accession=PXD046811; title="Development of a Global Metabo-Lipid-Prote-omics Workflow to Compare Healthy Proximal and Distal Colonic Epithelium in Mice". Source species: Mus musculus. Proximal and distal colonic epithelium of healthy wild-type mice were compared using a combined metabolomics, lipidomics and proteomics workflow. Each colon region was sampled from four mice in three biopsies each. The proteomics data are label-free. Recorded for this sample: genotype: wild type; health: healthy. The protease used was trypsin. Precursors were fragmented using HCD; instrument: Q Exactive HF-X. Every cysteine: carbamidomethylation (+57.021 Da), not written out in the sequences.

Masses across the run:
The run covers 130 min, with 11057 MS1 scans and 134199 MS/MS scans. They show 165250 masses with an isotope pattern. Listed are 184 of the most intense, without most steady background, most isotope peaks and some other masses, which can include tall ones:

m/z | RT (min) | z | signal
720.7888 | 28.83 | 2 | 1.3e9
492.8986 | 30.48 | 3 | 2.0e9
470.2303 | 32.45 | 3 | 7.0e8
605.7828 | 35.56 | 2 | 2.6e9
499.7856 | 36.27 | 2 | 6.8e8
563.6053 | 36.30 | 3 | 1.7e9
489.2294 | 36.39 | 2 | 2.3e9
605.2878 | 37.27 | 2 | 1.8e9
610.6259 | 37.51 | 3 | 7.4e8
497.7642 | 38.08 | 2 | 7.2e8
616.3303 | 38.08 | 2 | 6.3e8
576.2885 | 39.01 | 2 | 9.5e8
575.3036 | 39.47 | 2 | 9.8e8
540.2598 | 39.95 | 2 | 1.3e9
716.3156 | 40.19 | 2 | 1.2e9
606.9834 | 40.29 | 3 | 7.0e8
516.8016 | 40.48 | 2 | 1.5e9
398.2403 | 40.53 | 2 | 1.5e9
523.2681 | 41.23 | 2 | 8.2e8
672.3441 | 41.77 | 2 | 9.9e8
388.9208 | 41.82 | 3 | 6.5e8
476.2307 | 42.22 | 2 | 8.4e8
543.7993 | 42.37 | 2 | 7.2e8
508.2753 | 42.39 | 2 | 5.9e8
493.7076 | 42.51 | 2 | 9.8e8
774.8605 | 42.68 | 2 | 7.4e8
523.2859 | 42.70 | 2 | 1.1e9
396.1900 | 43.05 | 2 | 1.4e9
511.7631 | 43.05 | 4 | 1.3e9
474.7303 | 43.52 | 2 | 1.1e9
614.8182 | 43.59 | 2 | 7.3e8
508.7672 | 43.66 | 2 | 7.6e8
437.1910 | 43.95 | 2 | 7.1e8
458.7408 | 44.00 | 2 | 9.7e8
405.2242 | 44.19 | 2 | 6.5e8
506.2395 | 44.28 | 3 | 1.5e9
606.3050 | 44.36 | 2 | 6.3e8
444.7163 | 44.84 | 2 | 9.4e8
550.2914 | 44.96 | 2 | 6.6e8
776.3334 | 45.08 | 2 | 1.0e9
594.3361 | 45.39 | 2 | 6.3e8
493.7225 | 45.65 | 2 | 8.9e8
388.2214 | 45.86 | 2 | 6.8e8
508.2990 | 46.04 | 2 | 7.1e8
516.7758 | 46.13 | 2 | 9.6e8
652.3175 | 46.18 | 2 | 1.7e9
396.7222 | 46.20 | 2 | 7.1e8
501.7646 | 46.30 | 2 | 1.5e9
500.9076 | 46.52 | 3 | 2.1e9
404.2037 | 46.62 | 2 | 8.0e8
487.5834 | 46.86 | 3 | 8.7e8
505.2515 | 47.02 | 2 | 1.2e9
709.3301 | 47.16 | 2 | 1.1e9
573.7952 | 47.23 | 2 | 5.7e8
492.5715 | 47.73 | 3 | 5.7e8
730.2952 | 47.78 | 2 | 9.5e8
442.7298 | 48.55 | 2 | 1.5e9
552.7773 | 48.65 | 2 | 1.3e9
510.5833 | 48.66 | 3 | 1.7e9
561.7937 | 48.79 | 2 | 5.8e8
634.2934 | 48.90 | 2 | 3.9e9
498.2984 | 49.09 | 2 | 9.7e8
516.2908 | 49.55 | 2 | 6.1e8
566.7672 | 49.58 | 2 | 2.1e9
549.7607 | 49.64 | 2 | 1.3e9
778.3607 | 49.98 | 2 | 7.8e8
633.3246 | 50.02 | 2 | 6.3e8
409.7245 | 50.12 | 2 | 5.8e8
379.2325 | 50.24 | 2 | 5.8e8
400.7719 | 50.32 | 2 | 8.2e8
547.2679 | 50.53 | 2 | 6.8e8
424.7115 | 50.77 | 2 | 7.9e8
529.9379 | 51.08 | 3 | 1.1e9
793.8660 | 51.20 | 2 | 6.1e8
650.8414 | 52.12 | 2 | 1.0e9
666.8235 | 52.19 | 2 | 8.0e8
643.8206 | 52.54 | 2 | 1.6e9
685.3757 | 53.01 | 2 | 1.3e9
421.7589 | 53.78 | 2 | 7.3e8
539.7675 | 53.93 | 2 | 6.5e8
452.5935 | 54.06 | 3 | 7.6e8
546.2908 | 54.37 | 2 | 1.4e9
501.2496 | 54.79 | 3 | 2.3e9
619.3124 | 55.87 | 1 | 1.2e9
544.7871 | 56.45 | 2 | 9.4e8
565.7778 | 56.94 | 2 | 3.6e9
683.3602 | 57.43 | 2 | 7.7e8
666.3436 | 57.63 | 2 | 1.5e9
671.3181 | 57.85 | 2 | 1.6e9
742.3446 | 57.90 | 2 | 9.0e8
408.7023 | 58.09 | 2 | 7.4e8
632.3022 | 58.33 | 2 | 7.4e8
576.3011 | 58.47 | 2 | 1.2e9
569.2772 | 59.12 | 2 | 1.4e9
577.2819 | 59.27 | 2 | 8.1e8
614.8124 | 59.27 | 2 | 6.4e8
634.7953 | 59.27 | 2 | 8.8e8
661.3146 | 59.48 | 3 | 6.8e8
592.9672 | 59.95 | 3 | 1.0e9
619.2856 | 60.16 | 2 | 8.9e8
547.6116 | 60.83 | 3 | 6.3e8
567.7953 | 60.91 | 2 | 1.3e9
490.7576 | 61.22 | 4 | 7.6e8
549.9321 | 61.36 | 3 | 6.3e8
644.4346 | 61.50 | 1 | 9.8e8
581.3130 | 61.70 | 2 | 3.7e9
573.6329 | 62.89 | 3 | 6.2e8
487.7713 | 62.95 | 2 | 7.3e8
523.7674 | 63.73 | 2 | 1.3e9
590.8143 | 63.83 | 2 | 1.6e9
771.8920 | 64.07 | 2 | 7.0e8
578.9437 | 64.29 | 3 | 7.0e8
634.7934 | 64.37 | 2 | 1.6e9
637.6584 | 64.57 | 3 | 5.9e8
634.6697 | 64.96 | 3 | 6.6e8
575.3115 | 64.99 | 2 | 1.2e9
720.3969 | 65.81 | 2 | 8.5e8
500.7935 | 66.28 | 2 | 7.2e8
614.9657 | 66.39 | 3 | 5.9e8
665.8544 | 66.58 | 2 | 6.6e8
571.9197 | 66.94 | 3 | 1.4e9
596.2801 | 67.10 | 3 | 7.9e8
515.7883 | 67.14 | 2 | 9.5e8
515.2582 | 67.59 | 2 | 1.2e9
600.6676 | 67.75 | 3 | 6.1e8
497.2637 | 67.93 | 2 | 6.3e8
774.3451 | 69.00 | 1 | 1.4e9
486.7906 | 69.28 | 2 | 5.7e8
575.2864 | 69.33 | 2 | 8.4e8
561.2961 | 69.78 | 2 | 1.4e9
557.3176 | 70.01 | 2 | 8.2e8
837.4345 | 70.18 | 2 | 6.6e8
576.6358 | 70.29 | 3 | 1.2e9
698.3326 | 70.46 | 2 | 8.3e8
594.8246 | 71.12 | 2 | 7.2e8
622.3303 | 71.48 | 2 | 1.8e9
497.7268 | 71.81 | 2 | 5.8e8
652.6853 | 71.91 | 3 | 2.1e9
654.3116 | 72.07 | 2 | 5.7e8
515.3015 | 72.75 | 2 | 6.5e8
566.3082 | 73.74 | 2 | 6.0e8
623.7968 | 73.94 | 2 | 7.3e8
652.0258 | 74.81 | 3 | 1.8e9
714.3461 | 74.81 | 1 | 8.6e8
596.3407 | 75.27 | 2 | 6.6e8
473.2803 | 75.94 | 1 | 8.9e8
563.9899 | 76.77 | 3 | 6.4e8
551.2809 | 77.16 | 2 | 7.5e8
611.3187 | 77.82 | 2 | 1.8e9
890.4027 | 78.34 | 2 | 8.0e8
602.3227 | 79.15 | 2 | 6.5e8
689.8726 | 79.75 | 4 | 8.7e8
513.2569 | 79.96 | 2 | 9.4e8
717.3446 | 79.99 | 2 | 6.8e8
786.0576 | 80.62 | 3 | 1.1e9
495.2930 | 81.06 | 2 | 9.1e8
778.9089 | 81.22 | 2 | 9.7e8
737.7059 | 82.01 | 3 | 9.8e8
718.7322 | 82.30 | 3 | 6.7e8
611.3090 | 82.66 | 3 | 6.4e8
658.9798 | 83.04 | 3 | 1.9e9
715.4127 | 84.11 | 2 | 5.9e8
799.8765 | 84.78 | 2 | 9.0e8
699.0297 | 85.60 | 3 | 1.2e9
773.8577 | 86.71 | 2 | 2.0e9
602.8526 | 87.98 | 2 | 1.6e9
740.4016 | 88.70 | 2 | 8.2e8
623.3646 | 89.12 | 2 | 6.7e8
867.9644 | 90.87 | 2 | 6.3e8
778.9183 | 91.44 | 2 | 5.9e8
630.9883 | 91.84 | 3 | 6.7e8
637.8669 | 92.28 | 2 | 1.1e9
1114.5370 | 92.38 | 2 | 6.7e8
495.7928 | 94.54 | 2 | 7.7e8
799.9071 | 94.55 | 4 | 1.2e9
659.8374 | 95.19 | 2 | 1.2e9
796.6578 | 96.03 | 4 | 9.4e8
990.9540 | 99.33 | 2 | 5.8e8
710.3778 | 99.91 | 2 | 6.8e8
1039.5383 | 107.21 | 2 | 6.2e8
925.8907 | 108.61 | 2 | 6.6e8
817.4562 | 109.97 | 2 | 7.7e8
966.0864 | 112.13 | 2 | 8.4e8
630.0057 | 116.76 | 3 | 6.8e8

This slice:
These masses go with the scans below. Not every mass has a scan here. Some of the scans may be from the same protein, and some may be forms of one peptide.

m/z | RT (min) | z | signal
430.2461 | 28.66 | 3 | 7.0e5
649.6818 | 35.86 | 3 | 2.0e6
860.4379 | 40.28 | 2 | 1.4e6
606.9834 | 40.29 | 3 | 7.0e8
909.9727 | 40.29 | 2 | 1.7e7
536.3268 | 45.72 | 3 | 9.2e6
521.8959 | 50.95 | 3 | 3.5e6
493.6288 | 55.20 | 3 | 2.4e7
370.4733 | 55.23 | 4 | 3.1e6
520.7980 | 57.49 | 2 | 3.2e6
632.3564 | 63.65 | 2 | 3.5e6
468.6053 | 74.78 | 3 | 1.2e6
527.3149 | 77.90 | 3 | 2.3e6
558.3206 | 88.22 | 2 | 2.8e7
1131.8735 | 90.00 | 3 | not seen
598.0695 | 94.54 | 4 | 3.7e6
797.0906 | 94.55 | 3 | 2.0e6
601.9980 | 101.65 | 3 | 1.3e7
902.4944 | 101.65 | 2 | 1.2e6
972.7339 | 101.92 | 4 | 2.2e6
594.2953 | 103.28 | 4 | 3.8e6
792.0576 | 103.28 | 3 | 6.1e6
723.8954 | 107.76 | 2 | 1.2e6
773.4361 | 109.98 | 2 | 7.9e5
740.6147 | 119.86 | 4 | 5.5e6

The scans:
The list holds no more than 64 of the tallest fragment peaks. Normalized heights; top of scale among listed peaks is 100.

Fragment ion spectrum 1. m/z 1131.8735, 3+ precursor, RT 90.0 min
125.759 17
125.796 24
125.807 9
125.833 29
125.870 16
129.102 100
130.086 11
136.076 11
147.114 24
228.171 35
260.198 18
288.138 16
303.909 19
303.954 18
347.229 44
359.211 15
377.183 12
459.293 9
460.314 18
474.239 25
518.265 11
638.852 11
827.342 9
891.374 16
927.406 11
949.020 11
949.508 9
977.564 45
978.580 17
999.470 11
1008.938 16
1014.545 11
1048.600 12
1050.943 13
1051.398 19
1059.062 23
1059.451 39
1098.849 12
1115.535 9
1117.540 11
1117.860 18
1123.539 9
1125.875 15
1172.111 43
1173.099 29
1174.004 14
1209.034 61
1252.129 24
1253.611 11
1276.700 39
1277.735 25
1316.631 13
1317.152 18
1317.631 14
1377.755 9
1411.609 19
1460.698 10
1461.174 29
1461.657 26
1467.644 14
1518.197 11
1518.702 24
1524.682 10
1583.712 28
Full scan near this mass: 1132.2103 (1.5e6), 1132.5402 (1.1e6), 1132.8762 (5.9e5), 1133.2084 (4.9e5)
Peak labels:
y1	147.114
y2	260.198
y3	347.229
y4	460.314
y9	977.564
y10	1048.600
y12	1276.700
y12++	638.852
y13	1377.755
y17++	949.020
y19++	1059.062
y21++	1172.111
y22++	1252.129
y23++	1316.631
y25++	1460.698
y26++	1518.197
y27++	1583.712
y28+++	1098.849
b2	228.171
b3	359.211
b4	474.239
b7	891.374
b8	1051.398
b13++	827.342
b15++	927.406
b16++	1008.938
b17++	1059.451
b20++	1209.034
b25++	1467.644
y1-H2O	129.102
y1-NH3	130.086
b17-NH3++	1050.943
parent-H2O+++	1125.875
int PGSYL	518.265
imm Y	136.076
y26++ iso1	1518.702
Call: VKMDCQECPEGYRVTYTPMAPGSYLISIK
P(correct): 99%

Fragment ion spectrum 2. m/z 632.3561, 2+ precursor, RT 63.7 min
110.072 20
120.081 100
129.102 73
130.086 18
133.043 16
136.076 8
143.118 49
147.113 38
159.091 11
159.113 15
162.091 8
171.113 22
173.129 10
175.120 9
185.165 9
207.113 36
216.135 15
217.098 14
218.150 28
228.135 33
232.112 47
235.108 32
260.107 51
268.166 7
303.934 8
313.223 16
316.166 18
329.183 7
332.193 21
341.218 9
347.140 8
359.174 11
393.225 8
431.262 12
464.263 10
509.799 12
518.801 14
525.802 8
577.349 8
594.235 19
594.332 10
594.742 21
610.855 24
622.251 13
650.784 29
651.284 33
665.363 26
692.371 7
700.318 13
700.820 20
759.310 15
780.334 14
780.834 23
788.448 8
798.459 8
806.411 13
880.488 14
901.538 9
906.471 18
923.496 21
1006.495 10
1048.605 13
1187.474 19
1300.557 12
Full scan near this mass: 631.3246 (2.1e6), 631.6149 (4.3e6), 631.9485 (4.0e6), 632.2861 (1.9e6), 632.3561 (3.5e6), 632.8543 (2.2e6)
Peak labels:
y1	147.113
y3	332.193
y4	431.262
y6	665.363
y8	923.496
b2	171.113
b3	228.135
b4	341.218
y1-H2O	129.102
y1-NH3	130.086
y8-NH3	906.471
a2	143.118
a4	313.223
imm Y	136.076
Call: GLGLSK(carb)AYVGQK
P(correct): 90%

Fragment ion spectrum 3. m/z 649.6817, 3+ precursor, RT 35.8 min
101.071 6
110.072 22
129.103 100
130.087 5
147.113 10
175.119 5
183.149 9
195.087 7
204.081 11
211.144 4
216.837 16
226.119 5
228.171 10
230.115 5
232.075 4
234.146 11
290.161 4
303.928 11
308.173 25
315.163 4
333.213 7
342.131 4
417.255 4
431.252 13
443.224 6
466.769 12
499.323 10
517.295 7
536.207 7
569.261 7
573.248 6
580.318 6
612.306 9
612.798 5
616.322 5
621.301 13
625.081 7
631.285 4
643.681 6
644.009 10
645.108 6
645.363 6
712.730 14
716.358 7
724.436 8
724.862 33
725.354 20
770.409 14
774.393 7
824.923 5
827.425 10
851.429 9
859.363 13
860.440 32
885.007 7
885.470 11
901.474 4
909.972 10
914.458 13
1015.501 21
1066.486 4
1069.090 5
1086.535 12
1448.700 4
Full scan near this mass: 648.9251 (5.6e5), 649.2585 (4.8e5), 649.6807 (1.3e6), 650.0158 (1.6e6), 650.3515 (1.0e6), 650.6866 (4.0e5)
Peak labels:
y1	147.113
y2	234.146
y3	333.213
y6	616.322
y8	770.409
y9	827.425
y10	914.458
y11	1015.501
y12	1086.535
y13++	612.306
y15	1448.700
y15++	724.862
y16++	774.393
y17++	824.923
y18++	860.440
y19++	909.972
b2	228.171
b5	499.323
b7	724.436
b8++	431.252
b9++	466.769
b10++	517.295
y1-H2O	129.103
y1-NH3	130.087
y15-NH3++	716.358
y18-H2O++	851.429
y19-NH3++	901.474
b2-NH3	211.144
b12-H2O++	580.318
parent-H2O+++	643.681
parent-NH3+++	644.009
int PQ	226.119
imm Q	101.071
imm H	110.072
Call: KVATVPQHATSGPGPADVSK
P(correct): 99%

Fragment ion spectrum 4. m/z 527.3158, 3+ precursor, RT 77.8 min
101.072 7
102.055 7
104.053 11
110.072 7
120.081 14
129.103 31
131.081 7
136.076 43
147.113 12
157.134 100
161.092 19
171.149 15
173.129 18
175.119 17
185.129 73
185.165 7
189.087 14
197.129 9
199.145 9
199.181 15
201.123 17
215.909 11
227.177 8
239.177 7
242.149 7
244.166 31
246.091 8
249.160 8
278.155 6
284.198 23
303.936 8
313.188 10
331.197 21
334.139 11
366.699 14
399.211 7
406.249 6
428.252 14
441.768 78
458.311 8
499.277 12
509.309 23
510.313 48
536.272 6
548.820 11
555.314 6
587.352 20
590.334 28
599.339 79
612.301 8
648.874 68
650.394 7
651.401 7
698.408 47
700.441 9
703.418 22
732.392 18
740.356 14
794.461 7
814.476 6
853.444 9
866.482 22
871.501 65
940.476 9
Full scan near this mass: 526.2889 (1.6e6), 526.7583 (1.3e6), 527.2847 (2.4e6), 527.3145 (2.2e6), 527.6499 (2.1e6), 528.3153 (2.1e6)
Peak labels:
y1	175.119
y7++	406.249
y8++	441.768
y9++	499.277
y10++	548.820
y11++	599.339
y12++	648.874
b2	185.129
b3	284.198
b7	698.408
b14++	703.418
y7-NH3	794.461
y11-H2O++	590.334
a2	157.134
int VV-CO	171.149
int VT-CO	173.129
int PV	197.129
int VV	199.145
int VT	201.123
Call: ALVVTVDAPVLGNRR
P(correct): 99%

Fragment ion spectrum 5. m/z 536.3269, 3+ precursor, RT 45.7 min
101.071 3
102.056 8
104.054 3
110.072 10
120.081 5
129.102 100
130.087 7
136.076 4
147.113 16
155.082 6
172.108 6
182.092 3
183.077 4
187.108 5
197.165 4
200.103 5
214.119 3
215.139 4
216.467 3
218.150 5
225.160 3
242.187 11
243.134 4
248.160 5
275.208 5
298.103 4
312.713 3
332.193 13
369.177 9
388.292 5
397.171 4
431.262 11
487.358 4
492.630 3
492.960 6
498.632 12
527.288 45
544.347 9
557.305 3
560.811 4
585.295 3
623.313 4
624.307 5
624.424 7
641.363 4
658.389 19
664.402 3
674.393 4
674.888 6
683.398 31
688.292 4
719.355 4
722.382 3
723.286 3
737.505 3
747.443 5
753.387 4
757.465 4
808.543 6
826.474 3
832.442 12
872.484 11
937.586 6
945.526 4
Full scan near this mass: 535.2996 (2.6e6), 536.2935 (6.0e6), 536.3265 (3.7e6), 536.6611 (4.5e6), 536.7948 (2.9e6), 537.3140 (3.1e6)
Peak labels:
y1	147.113
y2	275.208
y3	388.292
y4	487.358
y5	624.424
y5++	312.713
y6	737.505
y7	808.543
y8	937.586
y13++	683.398
y14++	747.443
y14+++	498.632
b2	242.187
b6	557.305
b11++	560.811
y1-H2O	129.102
y1-NH3	130.087
y13-H2O++	674.393
y13-NH3++	674.888
b2-NH3	225.160
imm E	102.056
imm H	110.072
Call: LKGSGNLEAIHVIKK
P(correct): 99%

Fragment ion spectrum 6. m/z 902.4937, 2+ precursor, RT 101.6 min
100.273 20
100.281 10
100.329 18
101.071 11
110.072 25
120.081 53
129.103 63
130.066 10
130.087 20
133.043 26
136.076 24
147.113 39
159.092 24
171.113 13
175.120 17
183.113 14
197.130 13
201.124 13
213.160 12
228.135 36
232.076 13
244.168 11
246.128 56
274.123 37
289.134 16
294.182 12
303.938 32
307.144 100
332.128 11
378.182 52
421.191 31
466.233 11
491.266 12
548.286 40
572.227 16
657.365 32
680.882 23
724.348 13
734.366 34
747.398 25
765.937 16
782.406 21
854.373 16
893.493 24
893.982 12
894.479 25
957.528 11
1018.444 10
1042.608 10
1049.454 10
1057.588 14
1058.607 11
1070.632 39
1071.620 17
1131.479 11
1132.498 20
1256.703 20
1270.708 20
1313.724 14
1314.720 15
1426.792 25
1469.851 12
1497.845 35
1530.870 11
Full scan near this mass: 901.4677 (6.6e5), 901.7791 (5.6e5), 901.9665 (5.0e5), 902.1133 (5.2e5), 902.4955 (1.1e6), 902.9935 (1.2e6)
Peak labels:
y1	147.113
y2	307.144
y3	378.182
y4	491.266
y5	548.286
y6	734.366
y9	1057.588
y11	1270.708
y13	1530.870
y13++	765.937
b2	274.123
b3	421.191
b6	747.398
b8	957.528
b9	1070.632
b10	1256.703
b11	1313.724
b11++	657.365
b12	1426.792
b13	1497.845
y1-H2O	129.103
y1-NH3	130.087
y2-H2O	289.134
a1	133.043
a2	246.128
a13	1469.851
parent-H2O++	893.493
parent-NH3++	893.982
int LG	171.113
int AC	232.076
imm F	120.081
imm W	159.092
parent-NH3++ iso1	894.479
b11 iso1	1314.720
Call: CIFLGRPIIWGLACK
P(correct): 99%

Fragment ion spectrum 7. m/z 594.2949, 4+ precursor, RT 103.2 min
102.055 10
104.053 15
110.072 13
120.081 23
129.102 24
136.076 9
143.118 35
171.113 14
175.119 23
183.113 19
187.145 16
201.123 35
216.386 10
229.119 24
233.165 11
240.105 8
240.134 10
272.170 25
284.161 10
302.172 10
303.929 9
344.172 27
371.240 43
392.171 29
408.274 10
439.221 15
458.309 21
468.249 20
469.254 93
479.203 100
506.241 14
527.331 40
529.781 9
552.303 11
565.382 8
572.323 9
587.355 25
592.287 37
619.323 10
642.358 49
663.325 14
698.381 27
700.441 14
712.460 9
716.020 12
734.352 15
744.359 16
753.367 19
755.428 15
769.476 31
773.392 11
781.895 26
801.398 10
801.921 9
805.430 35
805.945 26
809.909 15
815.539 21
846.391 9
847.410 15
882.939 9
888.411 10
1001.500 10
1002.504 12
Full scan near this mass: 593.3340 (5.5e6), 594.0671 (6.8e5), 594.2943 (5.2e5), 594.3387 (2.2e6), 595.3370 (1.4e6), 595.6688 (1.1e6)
Peak labels:
y1	175.119
y3	392.171
y4	479.203
y4++	240.105
y5	592.287
y6	663.325
y14++	846.391
y18+++	716.020
b2	229.119
b4-H2O	439.221
b5-H2O	552.303
b13-H2O++	781.895
b15-H2O++	882.939
a1	102.055
a2	201.123
imm M	104.053
imm H	110.072
Call: EVLDILKEELHTCMALSGCR
P(correct): 90%

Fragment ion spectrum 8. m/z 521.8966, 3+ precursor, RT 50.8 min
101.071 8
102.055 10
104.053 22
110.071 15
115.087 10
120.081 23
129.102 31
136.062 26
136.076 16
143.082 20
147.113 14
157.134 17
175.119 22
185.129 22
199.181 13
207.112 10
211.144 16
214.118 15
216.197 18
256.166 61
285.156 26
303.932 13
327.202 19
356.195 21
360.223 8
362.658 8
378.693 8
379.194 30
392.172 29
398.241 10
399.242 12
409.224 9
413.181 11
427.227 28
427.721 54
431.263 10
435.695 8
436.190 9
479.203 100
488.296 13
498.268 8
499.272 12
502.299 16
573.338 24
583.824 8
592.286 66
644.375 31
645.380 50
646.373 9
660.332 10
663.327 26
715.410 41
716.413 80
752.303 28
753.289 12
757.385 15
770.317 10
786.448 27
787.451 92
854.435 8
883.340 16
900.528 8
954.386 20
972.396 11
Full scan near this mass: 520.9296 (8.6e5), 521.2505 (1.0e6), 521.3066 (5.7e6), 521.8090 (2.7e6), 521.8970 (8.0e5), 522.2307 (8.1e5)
Against scan 7, this peptide measures about 810.48 Da lighter. Recurring here: scan 7's y1, y3, y4, y5 and y6.
Peak labels:
y1	175.119
y3	392.172
y4	479.203
y5	592.286
y6	663.327
y8	954.386
b6	770.317
b8	972.396
b6-H2O	752.303
b7-H2O	883.340
a1	102.055
imm M	104.053
imm H	110.071
Call: EELHTCMALSGCR
P(correct): 99%
Likely also present: AAIAAAAAAAAAK (2+, m/z 521.31): b2 143.082, y1 147.113, b3 256.166, b4 327.202, y4 360.223, b5 398.241, y5 431.263, y6 502.299, y7 573.338, y8 644.375, y9 715.410, y10 786.448

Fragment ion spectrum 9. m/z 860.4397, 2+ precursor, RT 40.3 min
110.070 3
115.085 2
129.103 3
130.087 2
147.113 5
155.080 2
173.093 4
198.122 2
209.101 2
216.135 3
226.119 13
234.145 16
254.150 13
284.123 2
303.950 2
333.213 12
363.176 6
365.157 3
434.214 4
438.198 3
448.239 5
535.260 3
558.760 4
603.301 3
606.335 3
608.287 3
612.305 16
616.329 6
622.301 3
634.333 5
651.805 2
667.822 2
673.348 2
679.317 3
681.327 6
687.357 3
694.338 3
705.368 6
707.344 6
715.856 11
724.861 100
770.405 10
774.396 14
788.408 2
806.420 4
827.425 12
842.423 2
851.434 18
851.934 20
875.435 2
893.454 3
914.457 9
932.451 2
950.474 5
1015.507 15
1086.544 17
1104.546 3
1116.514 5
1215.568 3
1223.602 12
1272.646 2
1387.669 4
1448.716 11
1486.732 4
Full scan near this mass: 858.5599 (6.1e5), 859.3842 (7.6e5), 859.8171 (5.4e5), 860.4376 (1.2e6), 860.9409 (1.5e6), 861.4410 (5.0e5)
Relative to scan 3, the neutral mass is about 227.16 Da lighter. The peaks in common include that scan's y9, y10, y11, y12, y13++, y15, y15++ and y16++.
Peak labels:
y1	147.113
y2	234.145
y3	333.213
y4	448.239
y6	616.329
y7	673.348
y8	770.405
y9	827.425
y10	914.457
y11	1015.507
y12	1086.544
y13	1223.602
y13++	612.305
y15	1448.716
y15++	724.861
y16++	774.396
b2	173.093
b6	634.333
b7	705.368
b8	806.420
b9	893.454
b10	950.474
b12	1104.546
b14	1272.646
b15	1387.669
b15++	694.338
b16	1486.732
y1-H2O	129.103
y1-NH3	130.087
y2-H2O	216.135
y12-NH3++	535.260
y13-H2O++	603.301
y14-NH3++	667.822
y15-H2O++	715.856
b2-H2O	155.080
b3-H2O	254.150
b7-H2O	687.357
b8-H2O	788.408
b9-H2O	875.435
b10-H2O	932.451
a6	606.335
parent-H2O++	851.434
int PQ-CO	198.122
int PQ	226.119
int PAD	284.123
int PQH	363.176
int PQHA	434.214
int PGPAD	438.198
imm H	110.070
parent-H2O++ iso1	851.934
Call: ATVPQHATSGPGPADVSK
P(correct): 99%

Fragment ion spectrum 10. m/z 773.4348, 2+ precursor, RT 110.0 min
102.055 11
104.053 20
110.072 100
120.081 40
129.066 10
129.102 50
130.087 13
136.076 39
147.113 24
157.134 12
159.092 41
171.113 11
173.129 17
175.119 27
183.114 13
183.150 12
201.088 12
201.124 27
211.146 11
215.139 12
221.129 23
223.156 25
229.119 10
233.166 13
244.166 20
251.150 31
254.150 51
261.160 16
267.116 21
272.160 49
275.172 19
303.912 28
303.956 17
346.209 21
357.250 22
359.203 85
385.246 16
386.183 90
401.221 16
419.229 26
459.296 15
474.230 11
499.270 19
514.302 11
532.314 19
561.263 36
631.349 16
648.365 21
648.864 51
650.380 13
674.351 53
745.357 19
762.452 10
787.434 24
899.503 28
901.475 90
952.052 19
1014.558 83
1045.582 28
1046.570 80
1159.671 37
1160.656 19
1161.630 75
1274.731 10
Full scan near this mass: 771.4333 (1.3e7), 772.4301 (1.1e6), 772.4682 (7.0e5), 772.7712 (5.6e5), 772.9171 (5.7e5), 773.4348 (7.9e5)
Peak labels:
y1	175.119
y3	359.203
y4	474.230
y5	561.263
y6	674.351
y7	787.434
y8	901.475
y9	1014.558
y10	1161.630
y11	1274.731
b2	201.124
b3	272.160
b4	385.246
b5	532.314
y9-NH3++	499.270
b2-H2O	183.114
b3-H2O	254.150
b5-H2O	514.302
a2	173.129
a3	244.166
a4	357.250
int LF-CO	233.166
int LF	261.160
int SALF	419.229
imm F	120.081
Call: LSALFINLISDPSR
P(correct): 99%
Likely also present: TFHIFYYLLAGAK (2+, m/z 772.42): y1 147.113, y3 275.172, y4 346.209, b3 386.183, y5 459.296

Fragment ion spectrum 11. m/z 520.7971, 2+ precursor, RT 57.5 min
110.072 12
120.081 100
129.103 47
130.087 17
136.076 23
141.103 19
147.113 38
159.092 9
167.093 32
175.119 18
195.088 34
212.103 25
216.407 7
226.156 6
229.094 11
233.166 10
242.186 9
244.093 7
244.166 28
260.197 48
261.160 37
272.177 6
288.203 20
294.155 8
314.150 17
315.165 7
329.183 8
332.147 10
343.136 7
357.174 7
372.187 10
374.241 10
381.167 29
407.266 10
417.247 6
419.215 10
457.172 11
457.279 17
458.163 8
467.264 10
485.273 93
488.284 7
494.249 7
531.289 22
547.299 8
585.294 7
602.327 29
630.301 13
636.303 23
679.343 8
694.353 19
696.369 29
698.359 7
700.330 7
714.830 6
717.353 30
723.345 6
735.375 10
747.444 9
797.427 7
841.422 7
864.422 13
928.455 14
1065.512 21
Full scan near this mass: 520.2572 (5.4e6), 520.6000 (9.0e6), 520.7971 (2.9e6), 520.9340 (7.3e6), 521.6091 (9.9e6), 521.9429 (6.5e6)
Peak labels:
y1	147.113
y2	244.166
y7	747.444
b2	195.088
b3	294.155
b7	698.359
b8	797.427
y1-H2O	129.103
y1-NH3	130.087
y2-H2O	226.156
a2	167.093
imm H	110.072
imm F	120.081
Call: GHVGISFVPK
P(correct): 98%

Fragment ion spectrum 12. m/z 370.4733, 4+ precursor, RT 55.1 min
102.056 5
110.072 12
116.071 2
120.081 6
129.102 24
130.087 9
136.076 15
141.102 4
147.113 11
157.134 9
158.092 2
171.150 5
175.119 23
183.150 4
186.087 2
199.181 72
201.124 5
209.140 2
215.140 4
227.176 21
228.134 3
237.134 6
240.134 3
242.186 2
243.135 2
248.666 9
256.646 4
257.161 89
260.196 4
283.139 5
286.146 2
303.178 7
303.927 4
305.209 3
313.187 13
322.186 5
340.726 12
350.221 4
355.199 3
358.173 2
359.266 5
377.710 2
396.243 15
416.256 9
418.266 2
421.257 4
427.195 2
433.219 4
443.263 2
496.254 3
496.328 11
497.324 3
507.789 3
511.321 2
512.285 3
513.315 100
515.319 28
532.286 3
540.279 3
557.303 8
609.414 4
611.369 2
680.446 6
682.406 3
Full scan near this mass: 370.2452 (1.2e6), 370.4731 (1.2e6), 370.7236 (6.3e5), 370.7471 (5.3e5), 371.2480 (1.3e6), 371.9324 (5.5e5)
Against scan 5, the neutral mass is about 128.09 Da lighter. Shared peaks include that scan's b2, b6 and y1. Moved by the same mass, divided by the ion's charge: scan 5's y3 to 260.196 (y2 here), y4 to 359.266 (y3 here), y5 to 496.328 (y4 here), y5++ to 248.666 (y4++ here), y6 to 609.414 (y5 here).
Peak labels:
y1	147.113
y2	260.196
y3	359.266
y4	496.328
y4++	248.666
y5	609.414
y5++	305.209
y6	680.446
y6++	340.726
b2	242.186
b5	443.263
b6	557.303
y1-H2O	129.102
y1-NH3	130.087
y7-H2O++	396.243
b3-H2O++	141.102
b6-NH3	540.279
imm E	102.056
imm H	110.072
Call: LKGSGNLEAIHVIK
P(correct): 99%

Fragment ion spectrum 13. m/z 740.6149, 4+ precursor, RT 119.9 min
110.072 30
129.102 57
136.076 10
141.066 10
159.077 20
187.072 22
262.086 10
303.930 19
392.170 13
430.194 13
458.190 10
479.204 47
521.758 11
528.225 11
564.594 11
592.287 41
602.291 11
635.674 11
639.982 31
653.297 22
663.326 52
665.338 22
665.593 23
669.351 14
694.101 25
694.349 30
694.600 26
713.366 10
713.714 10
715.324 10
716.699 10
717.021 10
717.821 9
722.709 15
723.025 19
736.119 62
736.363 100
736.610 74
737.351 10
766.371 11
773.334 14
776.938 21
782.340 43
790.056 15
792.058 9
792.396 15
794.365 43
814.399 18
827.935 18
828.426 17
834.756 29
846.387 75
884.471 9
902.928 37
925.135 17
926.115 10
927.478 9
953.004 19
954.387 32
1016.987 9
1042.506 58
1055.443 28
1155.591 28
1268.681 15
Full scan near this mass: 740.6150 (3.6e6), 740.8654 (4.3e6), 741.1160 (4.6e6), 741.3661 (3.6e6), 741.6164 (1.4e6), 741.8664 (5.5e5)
Against scan 7, this peptide measures about 585.28 Da heavier. The peaks in common include scan 7's y3, y4, y5, y6 and y14++. Shifted by that mass: scan 7's b2 to 814.399 (b8 here).
Peak labels:
y3	392.170
y4	479.204
y5	592.287
y6	663.326
y7	794.365
y8	954.387
y9	1055.443
y9++	528.225
y11++	653.297
y12++	717.821
y13++	782.340
y14++	846.387
y14+++	564.594
y15++	902.928
y15+++	602.291
y16+++	639.982
y17++	1016.987
y20+++	792.058
y21+++	834.756
y23++++	665.338
y24+++	925.135
y24++++	694.101
b2	187.072
b5	458.190
b7	715.324
b8	814.399
b9	927.478
b10	1042.506
b10++	521.758
b11	1155.591
b12	1268.681
b15++	827.935
b16++	884.471
b17++	953.004
b17+++	635.674
b18+++	669.351
b20+++	766.371
b21+++	790.056
y13-H2O++	773.334
a2	159.077
a5	430.194
parent-H2O++++	736.119
parent-NH3++++	736.363
int TC	262.086
imm H	110.072
y23++++ iso1	665.593
y24++++ iso1	694.349
y24++++ iso2	694.600
parent-NH3++++ iso1	736.610
y20+++ iso1	792.396
Call: GEDGVKEVLDILKEELHTCMALSGCR
P(correct): 99%

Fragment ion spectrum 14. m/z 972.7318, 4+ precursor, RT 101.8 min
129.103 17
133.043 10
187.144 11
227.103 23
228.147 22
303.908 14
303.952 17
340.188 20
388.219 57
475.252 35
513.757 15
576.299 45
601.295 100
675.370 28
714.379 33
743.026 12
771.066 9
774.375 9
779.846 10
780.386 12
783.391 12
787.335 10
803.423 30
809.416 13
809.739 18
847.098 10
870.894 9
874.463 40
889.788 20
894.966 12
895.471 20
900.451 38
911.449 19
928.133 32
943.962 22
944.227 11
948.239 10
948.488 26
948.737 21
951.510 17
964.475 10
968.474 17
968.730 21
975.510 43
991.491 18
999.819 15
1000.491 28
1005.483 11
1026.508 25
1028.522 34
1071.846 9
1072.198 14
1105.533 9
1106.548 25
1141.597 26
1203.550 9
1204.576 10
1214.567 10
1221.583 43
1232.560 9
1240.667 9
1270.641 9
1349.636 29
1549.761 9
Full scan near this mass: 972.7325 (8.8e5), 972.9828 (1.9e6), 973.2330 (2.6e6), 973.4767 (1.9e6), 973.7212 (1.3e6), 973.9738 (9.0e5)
Peak labels:
y4	388.219
y5	475.252
y6	576.299
y7	675.370
y8	803.423
y9	874.463
y10	975.510
y11	1106.548
y12	1221.583
y13	1349.636
y15	1549.761
b2	228.147
b14++	779.846
b17++	943.962
b18++	1000.491
b21+++	780.386
b22+++	809.416
b23+++	847.098
b24+++	889.788
b25+++	928.133
b27+++	1005.483
b29+++	1071.846
y1-H2O	129.103
y12-H2O	1203.550
b15-H3PO4++	774.375
b16-H2O++	870.894
b17-H3PO4++	894.966
b18-H3PO4++	951.510
b18-H2O++	991.491
b22-H2O++	1204.576
parent-H3PO4++++	948.239
parent-NH3++++	968.474
int PE	227.103
int IPE	340.188
imm C(cam)	133.043
b17-H3PO4++ iso1	895.471
parent-H3PO4++++ iso1	948.488
parent-H3PO4++++ iso2	948.737
parent-NH3++++ iso1	968.730
Call: RAPS(ph)VANIGSHCDLSLKIPEISIQDMTAQVTSPSGK
P(correct): 50%
Alternative assignments: RAPSVANIGS(ph)HCDLSLKIPEISIQDMTAQVTSPSGK, 25%
Too few site-determining ions to place the modification firmly.

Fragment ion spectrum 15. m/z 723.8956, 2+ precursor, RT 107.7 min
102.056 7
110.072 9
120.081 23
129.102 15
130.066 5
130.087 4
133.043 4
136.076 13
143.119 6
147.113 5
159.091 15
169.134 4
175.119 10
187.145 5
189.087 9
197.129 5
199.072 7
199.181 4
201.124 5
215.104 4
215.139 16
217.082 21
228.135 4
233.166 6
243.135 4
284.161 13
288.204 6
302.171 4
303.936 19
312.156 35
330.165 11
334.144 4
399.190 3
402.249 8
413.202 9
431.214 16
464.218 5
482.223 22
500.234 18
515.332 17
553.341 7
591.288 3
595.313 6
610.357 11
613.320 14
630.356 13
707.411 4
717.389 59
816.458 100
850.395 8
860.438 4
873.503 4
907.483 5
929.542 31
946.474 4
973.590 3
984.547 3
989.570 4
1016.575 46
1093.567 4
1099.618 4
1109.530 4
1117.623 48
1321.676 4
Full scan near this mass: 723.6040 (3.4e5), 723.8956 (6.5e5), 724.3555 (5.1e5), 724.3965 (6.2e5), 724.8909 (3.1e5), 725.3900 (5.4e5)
Peak labels:
y1	175.119
y2	288.204
y3	402.249
y4	515.332
y5	630.356
y6	717.389
y7	816.458
y8	929.542
y9	1016.575
y10	1117.623
b2	217.082
b3	330.165
b4	431.214
y10-H2O	1099.618
b2-H2O	199.072
b3-H2O	312.156
b4-H2O	413.202
b5-H2O	500.234
b6-H2O	613.320
a2	189.087
a3	302.171
int TI-CO	187.145
int TI-H2O	197.129
int SI	201.124
int TI	215.139
int LN	228.135
Call: DTITSIVSDLNIR
P(correct): 99%

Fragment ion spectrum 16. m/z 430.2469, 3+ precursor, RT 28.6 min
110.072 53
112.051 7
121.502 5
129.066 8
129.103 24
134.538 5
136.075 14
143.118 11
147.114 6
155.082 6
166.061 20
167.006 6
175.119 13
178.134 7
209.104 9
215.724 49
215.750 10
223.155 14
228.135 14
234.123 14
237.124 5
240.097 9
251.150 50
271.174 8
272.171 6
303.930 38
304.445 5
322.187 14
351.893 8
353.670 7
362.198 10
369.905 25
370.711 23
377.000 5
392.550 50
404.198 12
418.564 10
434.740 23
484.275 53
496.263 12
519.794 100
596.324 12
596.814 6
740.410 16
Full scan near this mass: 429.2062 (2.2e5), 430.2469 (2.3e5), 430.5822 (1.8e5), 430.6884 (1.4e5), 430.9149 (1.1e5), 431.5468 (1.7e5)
Peak labels:
y1	175.119
y2	272.171
y7	740.410
y7++	370.711
y9++	434.740
y10++	484.275
y11++	519.794
y12+++	392.550
b2	251.150
b3	322.187
y7-NH3++	362.198
a2	223.155
int GA	129.066
int PG	155.082
int HA	209.104
int AVG	228.135
imm H	110.072
Call: LHAVGAPGSARPR
P(correct): 99%

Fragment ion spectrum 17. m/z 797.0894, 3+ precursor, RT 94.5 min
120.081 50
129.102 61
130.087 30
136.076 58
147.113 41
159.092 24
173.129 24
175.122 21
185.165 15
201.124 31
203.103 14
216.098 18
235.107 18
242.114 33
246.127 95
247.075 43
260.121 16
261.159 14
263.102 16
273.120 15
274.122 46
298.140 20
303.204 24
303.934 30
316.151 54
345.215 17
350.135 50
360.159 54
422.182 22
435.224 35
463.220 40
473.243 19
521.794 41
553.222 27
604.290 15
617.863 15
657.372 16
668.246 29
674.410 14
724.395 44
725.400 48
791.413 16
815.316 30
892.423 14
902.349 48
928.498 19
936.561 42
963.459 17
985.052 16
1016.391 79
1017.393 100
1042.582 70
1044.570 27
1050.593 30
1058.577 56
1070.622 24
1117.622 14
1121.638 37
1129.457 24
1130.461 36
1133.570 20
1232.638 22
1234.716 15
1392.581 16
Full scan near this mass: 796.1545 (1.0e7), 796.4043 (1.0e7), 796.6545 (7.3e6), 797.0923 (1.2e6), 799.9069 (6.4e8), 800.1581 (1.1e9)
Relative to scan 6, the neutral mass is about 585.27 Da heavier. The peaks in common include that scan's b2, b9, b11++ and y1. Shifted by that mass, divided by the ion's charge: scan 6's y2 to 892.423 (y8 here), y3 to 963.459 (y9 here), y5 to 1133.570 (y11 here), y13++ to 1058.577 (y19++ here).
Peak labels:
y1	147.113
y3	303.204
y6	604.290
y8	892.423
y9	963.459
y11	1133.570
y17++	928.498
y19++	1058.577
b2	274.122
b9	1070.622
b11++	657.372
y1-H2O	129.102
y1-NH3	130.087
a2	246.127
parent-NH3+++	791.413
imm F	120.081
imm W	159.092
Call: CIFLGRPIIWGLACKGEDGVK
P(correct): 99%

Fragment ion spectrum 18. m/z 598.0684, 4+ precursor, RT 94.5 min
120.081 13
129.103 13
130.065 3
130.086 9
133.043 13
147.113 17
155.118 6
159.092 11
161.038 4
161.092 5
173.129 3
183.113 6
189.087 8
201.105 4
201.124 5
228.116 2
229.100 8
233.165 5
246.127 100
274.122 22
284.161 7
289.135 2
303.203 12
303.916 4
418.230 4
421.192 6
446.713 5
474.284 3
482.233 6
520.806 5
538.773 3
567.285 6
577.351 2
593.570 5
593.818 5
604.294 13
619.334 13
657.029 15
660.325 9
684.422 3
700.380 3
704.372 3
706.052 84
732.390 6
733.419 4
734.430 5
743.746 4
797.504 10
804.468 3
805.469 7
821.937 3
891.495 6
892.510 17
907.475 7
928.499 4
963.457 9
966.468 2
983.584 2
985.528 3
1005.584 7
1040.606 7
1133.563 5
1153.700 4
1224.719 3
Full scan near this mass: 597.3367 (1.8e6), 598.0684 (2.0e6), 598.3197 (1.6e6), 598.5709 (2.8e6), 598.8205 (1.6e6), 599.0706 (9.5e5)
Same neutral mass as scan 17, in a different charge state and at about the same time. Recurring here: that scan's b2, y1, y3, y6, y9, y11 and y17++.
Peak labels:
y1	147.113
y3	303.203
y4	418.230
y6	604.294
y7	732.390
y8++	446.713
y9	963.457
y9++	482.233
y10++	538.773
y11	1133.563
y11++	567.285
y12++	660.325
y15++	821.937
y17++	928.499
y17+++	619.334
y18+++	657.029
y19+++	706.052
y20+++	743.746
b2	274.122
b3	421.192
y1-H2O	129.103
y1-NH3	130.086
y4-NH3++	201.105
a1	133.043
a2	246.127
parent-H2O++++	593.570
parent-NH3++++	593.818
int CK	289.135
int FLGR	474.284
imm F	120.081
imm W	159.092
Call: CIFLGRPIIWGLACKGEDGVK
P(correct): 99%

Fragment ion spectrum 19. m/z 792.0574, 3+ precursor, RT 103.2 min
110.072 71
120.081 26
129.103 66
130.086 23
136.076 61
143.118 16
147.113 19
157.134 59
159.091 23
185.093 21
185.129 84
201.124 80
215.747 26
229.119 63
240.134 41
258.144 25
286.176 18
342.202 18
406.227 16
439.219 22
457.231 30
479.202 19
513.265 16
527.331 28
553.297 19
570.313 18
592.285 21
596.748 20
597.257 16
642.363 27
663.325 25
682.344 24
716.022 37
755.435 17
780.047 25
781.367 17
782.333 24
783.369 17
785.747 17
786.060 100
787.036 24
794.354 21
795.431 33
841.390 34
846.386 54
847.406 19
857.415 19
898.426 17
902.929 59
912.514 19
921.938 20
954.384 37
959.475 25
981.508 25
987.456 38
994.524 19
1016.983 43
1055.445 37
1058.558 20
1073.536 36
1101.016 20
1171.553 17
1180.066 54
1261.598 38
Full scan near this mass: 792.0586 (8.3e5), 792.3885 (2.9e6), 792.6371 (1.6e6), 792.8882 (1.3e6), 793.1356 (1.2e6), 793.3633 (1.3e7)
Same neutral mass as scan 7, in a different charge state and at about the same time. Shared peaks include scan 7's b2, y4, y5, y6, y14++ and y18+++.
Peak labels:
y4	479.202
y5	592.285
y6	663.325
y7	794.354
y8	954.384
y9	1055.445
y10++	596.748
y13++	782.333
y14++	846.386
y15++	902.929
y16++	959.475
y17++	1016.983
y18++	1073.536
y18+++	716.022
b2	229.119
b3	342.202
b4	457.231
b5	570.313
b4-H2O	439.219
b14-H2O++	847.406
a2	201.124
parent-H2O+++	786.060
int KE-H2O	240.134
int KE	258.144
imm H	110.072
Call: EVLDILKEELHTCMALSGCR
P(correct): 99%
Likely also present: IATTSGLYGTNLMEHTEIDHWLEFSATK (4+, m/z 792.14): y1 147.113, b2 185.129, b3 286.176, y4 406.227, y5 553.297, y6 682.344, y8 981.508

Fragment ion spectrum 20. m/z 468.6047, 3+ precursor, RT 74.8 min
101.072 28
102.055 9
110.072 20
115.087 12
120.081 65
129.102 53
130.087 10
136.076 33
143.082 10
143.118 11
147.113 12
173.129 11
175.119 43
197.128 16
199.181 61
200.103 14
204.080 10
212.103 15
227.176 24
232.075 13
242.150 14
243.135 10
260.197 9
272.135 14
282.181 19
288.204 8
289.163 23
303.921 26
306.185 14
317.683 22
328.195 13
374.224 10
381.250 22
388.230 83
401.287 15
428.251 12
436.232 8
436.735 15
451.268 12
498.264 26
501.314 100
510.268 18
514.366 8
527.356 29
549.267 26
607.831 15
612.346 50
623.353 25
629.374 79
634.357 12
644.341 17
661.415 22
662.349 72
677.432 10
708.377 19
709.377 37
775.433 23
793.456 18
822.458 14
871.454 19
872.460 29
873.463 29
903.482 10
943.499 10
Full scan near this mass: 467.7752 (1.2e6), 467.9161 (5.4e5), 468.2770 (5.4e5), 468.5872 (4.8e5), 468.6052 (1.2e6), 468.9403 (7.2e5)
Peak labels:
y1	175.119
y2	289.163
y3	388.230
y4	501.314
y5	629.374
b5	549.267
b6	662.349
b7	775.433
b8	903.482
y2-NH3	272.135
y5-NH3	612.346
b6-H2O	644.341
a6	634.357
int KGEI	428.251
imm Q	101.072
imm E	102.055
imm F	120.081
Call: FSKGEILQIVNR
P(correct): 99%

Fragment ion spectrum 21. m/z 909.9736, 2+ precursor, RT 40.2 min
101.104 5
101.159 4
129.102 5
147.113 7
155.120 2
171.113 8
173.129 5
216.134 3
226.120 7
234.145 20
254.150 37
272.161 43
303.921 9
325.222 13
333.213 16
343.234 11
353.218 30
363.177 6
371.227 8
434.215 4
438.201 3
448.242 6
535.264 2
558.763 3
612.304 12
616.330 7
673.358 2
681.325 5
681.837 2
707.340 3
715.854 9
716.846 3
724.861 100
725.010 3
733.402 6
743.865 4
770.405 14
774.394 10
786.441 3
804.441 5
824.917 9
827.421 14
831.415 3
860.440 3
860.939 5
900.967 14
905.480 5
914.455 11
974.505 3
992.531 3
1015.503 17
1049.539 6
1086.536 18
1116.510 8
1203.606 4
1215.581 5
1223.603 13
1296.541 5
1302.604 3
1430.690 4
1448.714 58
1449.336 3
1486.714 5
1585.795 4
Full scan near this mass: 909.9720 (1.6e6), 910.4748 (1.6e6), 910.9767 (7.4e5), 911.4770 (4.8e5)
Compared with scan 9, the neutral mass is about 99.07 Da heavier. The two peak together, so the shorter may have broken off the longer in the ion source. The peaks in common include scan 9's y10, y11, y12, y13, y13++, y15, y15++ and y16++. Shifted by that mass: scan 9's b2 to 272.161 (b3 here), b6 to 733.402 (b7 here), b7 to 804.441 (b8 here), b8 to 905.480 (b9 here), b10 to 1049.539 (b11 here).
Peak labels:
y1	147.113
y2	234.145
y3	333.213
y4	448.242
y6	616.330
y7	673.358
y8	770.405
y9	827.421
y10	914.455
y11	1015.503
y12	1086.536
y13	1223.603
y13++	612.304
y15	1448.714
y15++	724.861
y16++	774.394
y17++	824.917
y18++	860.440
b2	171.113
b3	272.161
b4	371.227
b7	733.402
b8	804.441
b9	905.480
b11	1049.539
b13	1203.606
b16	1486.714
b16++	743.865
b17	1585.795
y1-H2O	129.102
y2-H2O	216.134
y12-NH3++	535.264
y15-H2O	1430.690
y15-H2O++	715.854
b3-H2O	254.150
b4-H2O	353.218
b10-H2O	974.505
a4	343.234
parent-H2O++	900.967
int PQ	226.120
int PQH	363.177
int PQHA	434.215
int PGPAD	438.201
y18++ iso1	860.939
Call: VATVPQHATSGPGPADVSK
P(correct): 99%

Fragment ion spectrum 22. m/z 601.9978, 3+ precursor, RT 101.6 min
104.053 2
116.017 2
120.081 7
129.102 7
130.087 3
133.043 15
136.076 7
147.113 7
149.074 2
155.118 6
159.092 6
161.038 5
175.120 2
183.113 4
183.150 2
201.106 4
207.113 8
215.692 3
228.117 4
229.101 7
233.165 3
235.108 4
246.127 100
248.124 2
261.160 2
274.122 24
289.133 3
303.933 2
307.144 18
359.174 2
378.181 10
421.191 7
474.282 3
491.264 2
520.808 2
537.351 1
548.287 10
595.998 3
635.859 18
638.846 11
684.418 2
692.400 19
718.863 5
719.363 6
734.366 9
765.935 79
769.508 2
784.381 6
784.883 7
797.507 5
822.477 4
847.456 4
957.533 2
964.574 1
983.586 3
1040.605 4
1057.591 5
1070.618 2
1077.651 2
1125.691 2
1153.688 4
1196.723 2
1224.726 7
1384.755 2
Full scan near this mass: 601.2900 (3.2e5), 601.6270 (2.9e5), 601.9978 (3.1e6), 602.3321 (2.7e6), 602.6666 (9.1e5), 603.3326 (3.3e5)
The same neutral mass as scan 6, in a different charge state and at about the same time. Recurring here: that scan's y1, y2, y3, y4, y5, y6, y9 and y13++.
Peak labels:
y1	147.113
y2	307.144
y3	378.181
y4	491.264
y5	548.287
y6	734.366
y7	847.456
y9	1057.591
y11++	635.859
y12++	692.400
y13++	765.935
y14++	822.477
b2	274.122
b3	421.191
b8	957.533
b9	1070.618
y1-H2O	129.102
y1-NH3	130.087
y2-H2O	289.133
y6-NH3++	359.174
a1	133.043
a2	246.127
parent-H2O+++	595.998
int IF-CO	233.165
int IF	261.160
int FLGR	474.282
imm F	120.081
imm W	159.092
Call: CIFLGRPIIWGLACK
P(correct): 99%

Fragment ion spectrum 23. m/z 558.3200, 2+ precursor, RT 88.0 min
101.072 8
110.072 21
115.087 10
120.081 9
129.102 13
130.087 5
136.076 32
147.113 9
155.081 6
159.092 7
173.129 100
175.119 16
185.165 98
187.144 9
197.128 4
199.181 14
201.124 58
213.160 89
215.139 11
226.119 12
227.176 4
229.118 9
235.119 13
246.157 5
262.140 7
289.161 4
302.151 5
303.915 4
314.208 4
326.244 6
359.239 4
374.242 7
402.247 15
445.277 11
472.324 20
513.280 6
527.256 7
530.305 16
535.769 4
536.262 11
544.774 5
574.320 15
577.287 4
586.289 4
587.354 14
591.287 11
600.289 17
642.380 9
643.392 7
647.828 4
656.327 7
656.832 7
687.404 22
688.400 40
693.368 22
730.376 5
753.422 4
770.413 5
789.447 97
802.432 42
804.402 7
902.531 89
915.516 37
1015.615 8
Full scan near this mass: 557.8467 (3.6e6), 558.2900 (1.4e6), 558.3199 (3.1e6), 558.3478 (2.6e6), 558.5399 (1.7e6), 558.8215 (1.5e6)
Peak labels:
y1	147.113
y3	374.242
y4	445.277
y5	574.320
y6	687.404
y7	802.432
y8	915.516
b2	201.124
b3	314.208
y1-H2O	129.102
y1-NH3	130.087
a2	173.129
Call: SLLDLEANIK
P(correct): 99%
Likely also present: VLITTDLLAR (2+, m/z 557.85): y1 175.119, b2 213.160, y2 246.157, b3 326.244, y3 359.239, y4 472.324, y5 587.354, y6 688.400, y7 789.447, y8 902.531, y9 1015.615

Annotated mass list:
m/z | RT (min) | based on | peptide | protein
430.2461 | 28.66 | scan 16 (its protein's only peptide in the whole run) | LHAVGAPGSARPR | Cic (rests on one peptide)
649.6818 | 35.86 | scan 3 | KVATVPQHATSGPGPADVSK | Flna
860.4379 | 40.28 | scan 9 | ATVPQHATSGPGPADVSK | Flna
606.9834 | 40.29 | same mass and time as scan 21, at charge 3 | VATVPQHATSGPGPADVSK | Flna
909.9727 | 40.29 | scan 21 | VATVPQHATSGPGPADVSK | Flna
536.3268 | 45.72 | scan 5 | LKGSGNLEAIHVIKK | Cct2
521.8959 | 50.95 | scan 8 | EELHTCMALSGCR | Hao2
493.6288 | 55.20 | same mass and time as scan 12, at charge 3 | LKGSGNLEAIHVIK | Cct2
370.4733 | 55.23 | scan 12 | LKGSGNLEAIHVIK | Cct2
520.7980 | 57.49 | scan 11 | GHVGISFVPK | Flna
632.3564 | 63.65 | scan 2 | GLGLSK(carb)AYVGQK | Flna
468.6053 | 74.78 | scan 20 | FSKGEILQIVNR | Pals2
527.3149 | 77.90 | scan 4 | ALVVTVDAPVLGNRR | Hao2
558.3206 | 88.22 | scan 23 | SLLDLEANIK | Hao2
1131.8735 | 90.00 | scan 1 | VKMDCQECPEGYRVTYTPMAPGSYLISIK | Flna
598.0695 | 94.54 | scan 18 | CIFLGRPIIWGLACKGEDGVK | Hao2
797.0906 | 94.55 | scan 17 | CIFLGRPIIWGLACKGEDGVK | Hao2
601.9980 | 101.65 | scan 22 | CIFLGRPIIWGLACK | Hao2
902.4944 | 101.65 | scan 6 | CIFLGRPIIWGLACK | Hao2
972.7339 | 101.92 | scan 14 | RAPS(ph)VANIGSHCDLSLKIPEISIQDMTAQVTSPSGK (only a guess) | Flna, if the peptide is right
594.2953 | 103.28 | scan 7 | EVLDILKEELHTCMALSGCR | Hao2
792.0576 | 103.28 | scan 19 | EVLDILKEELHTCMALSGCR | Hao2
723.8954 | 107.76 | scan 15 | DTITSIVSDLNIR | Col6a5
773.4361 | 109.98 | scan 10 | LSALFINLISDPSR | Ppp4r1
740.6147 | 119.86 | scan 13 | GEDGVKEVLDILKEELHTCMALSGCR | Hao2

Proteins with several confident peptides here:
- Scans 1, 2, 3, 9, 11 and 21: 6 peptides of Filamin-A (Flna, Q8BTM8). These scans cover residues 2005-2014, 2472-2500, 2540-2559 and 2564-2575 of its 2647 residues. Scan 14 may belong here too.
- Scans 4, 6, 7, 8, 13, 17, 18, 19, 22 and 23: 7 peptides of 2-Hydroxyacid oxidase 2 (Hao2, Q9NYQ2). These scans cover residues 152-166, 171-180 and 298-338 of its 353 residues.
- Scans 5 and 12: 2 peptides of T-complex protein 1 subunit beta (Cct2, P80314). These scans cover residues 190-204 of its 535 residues.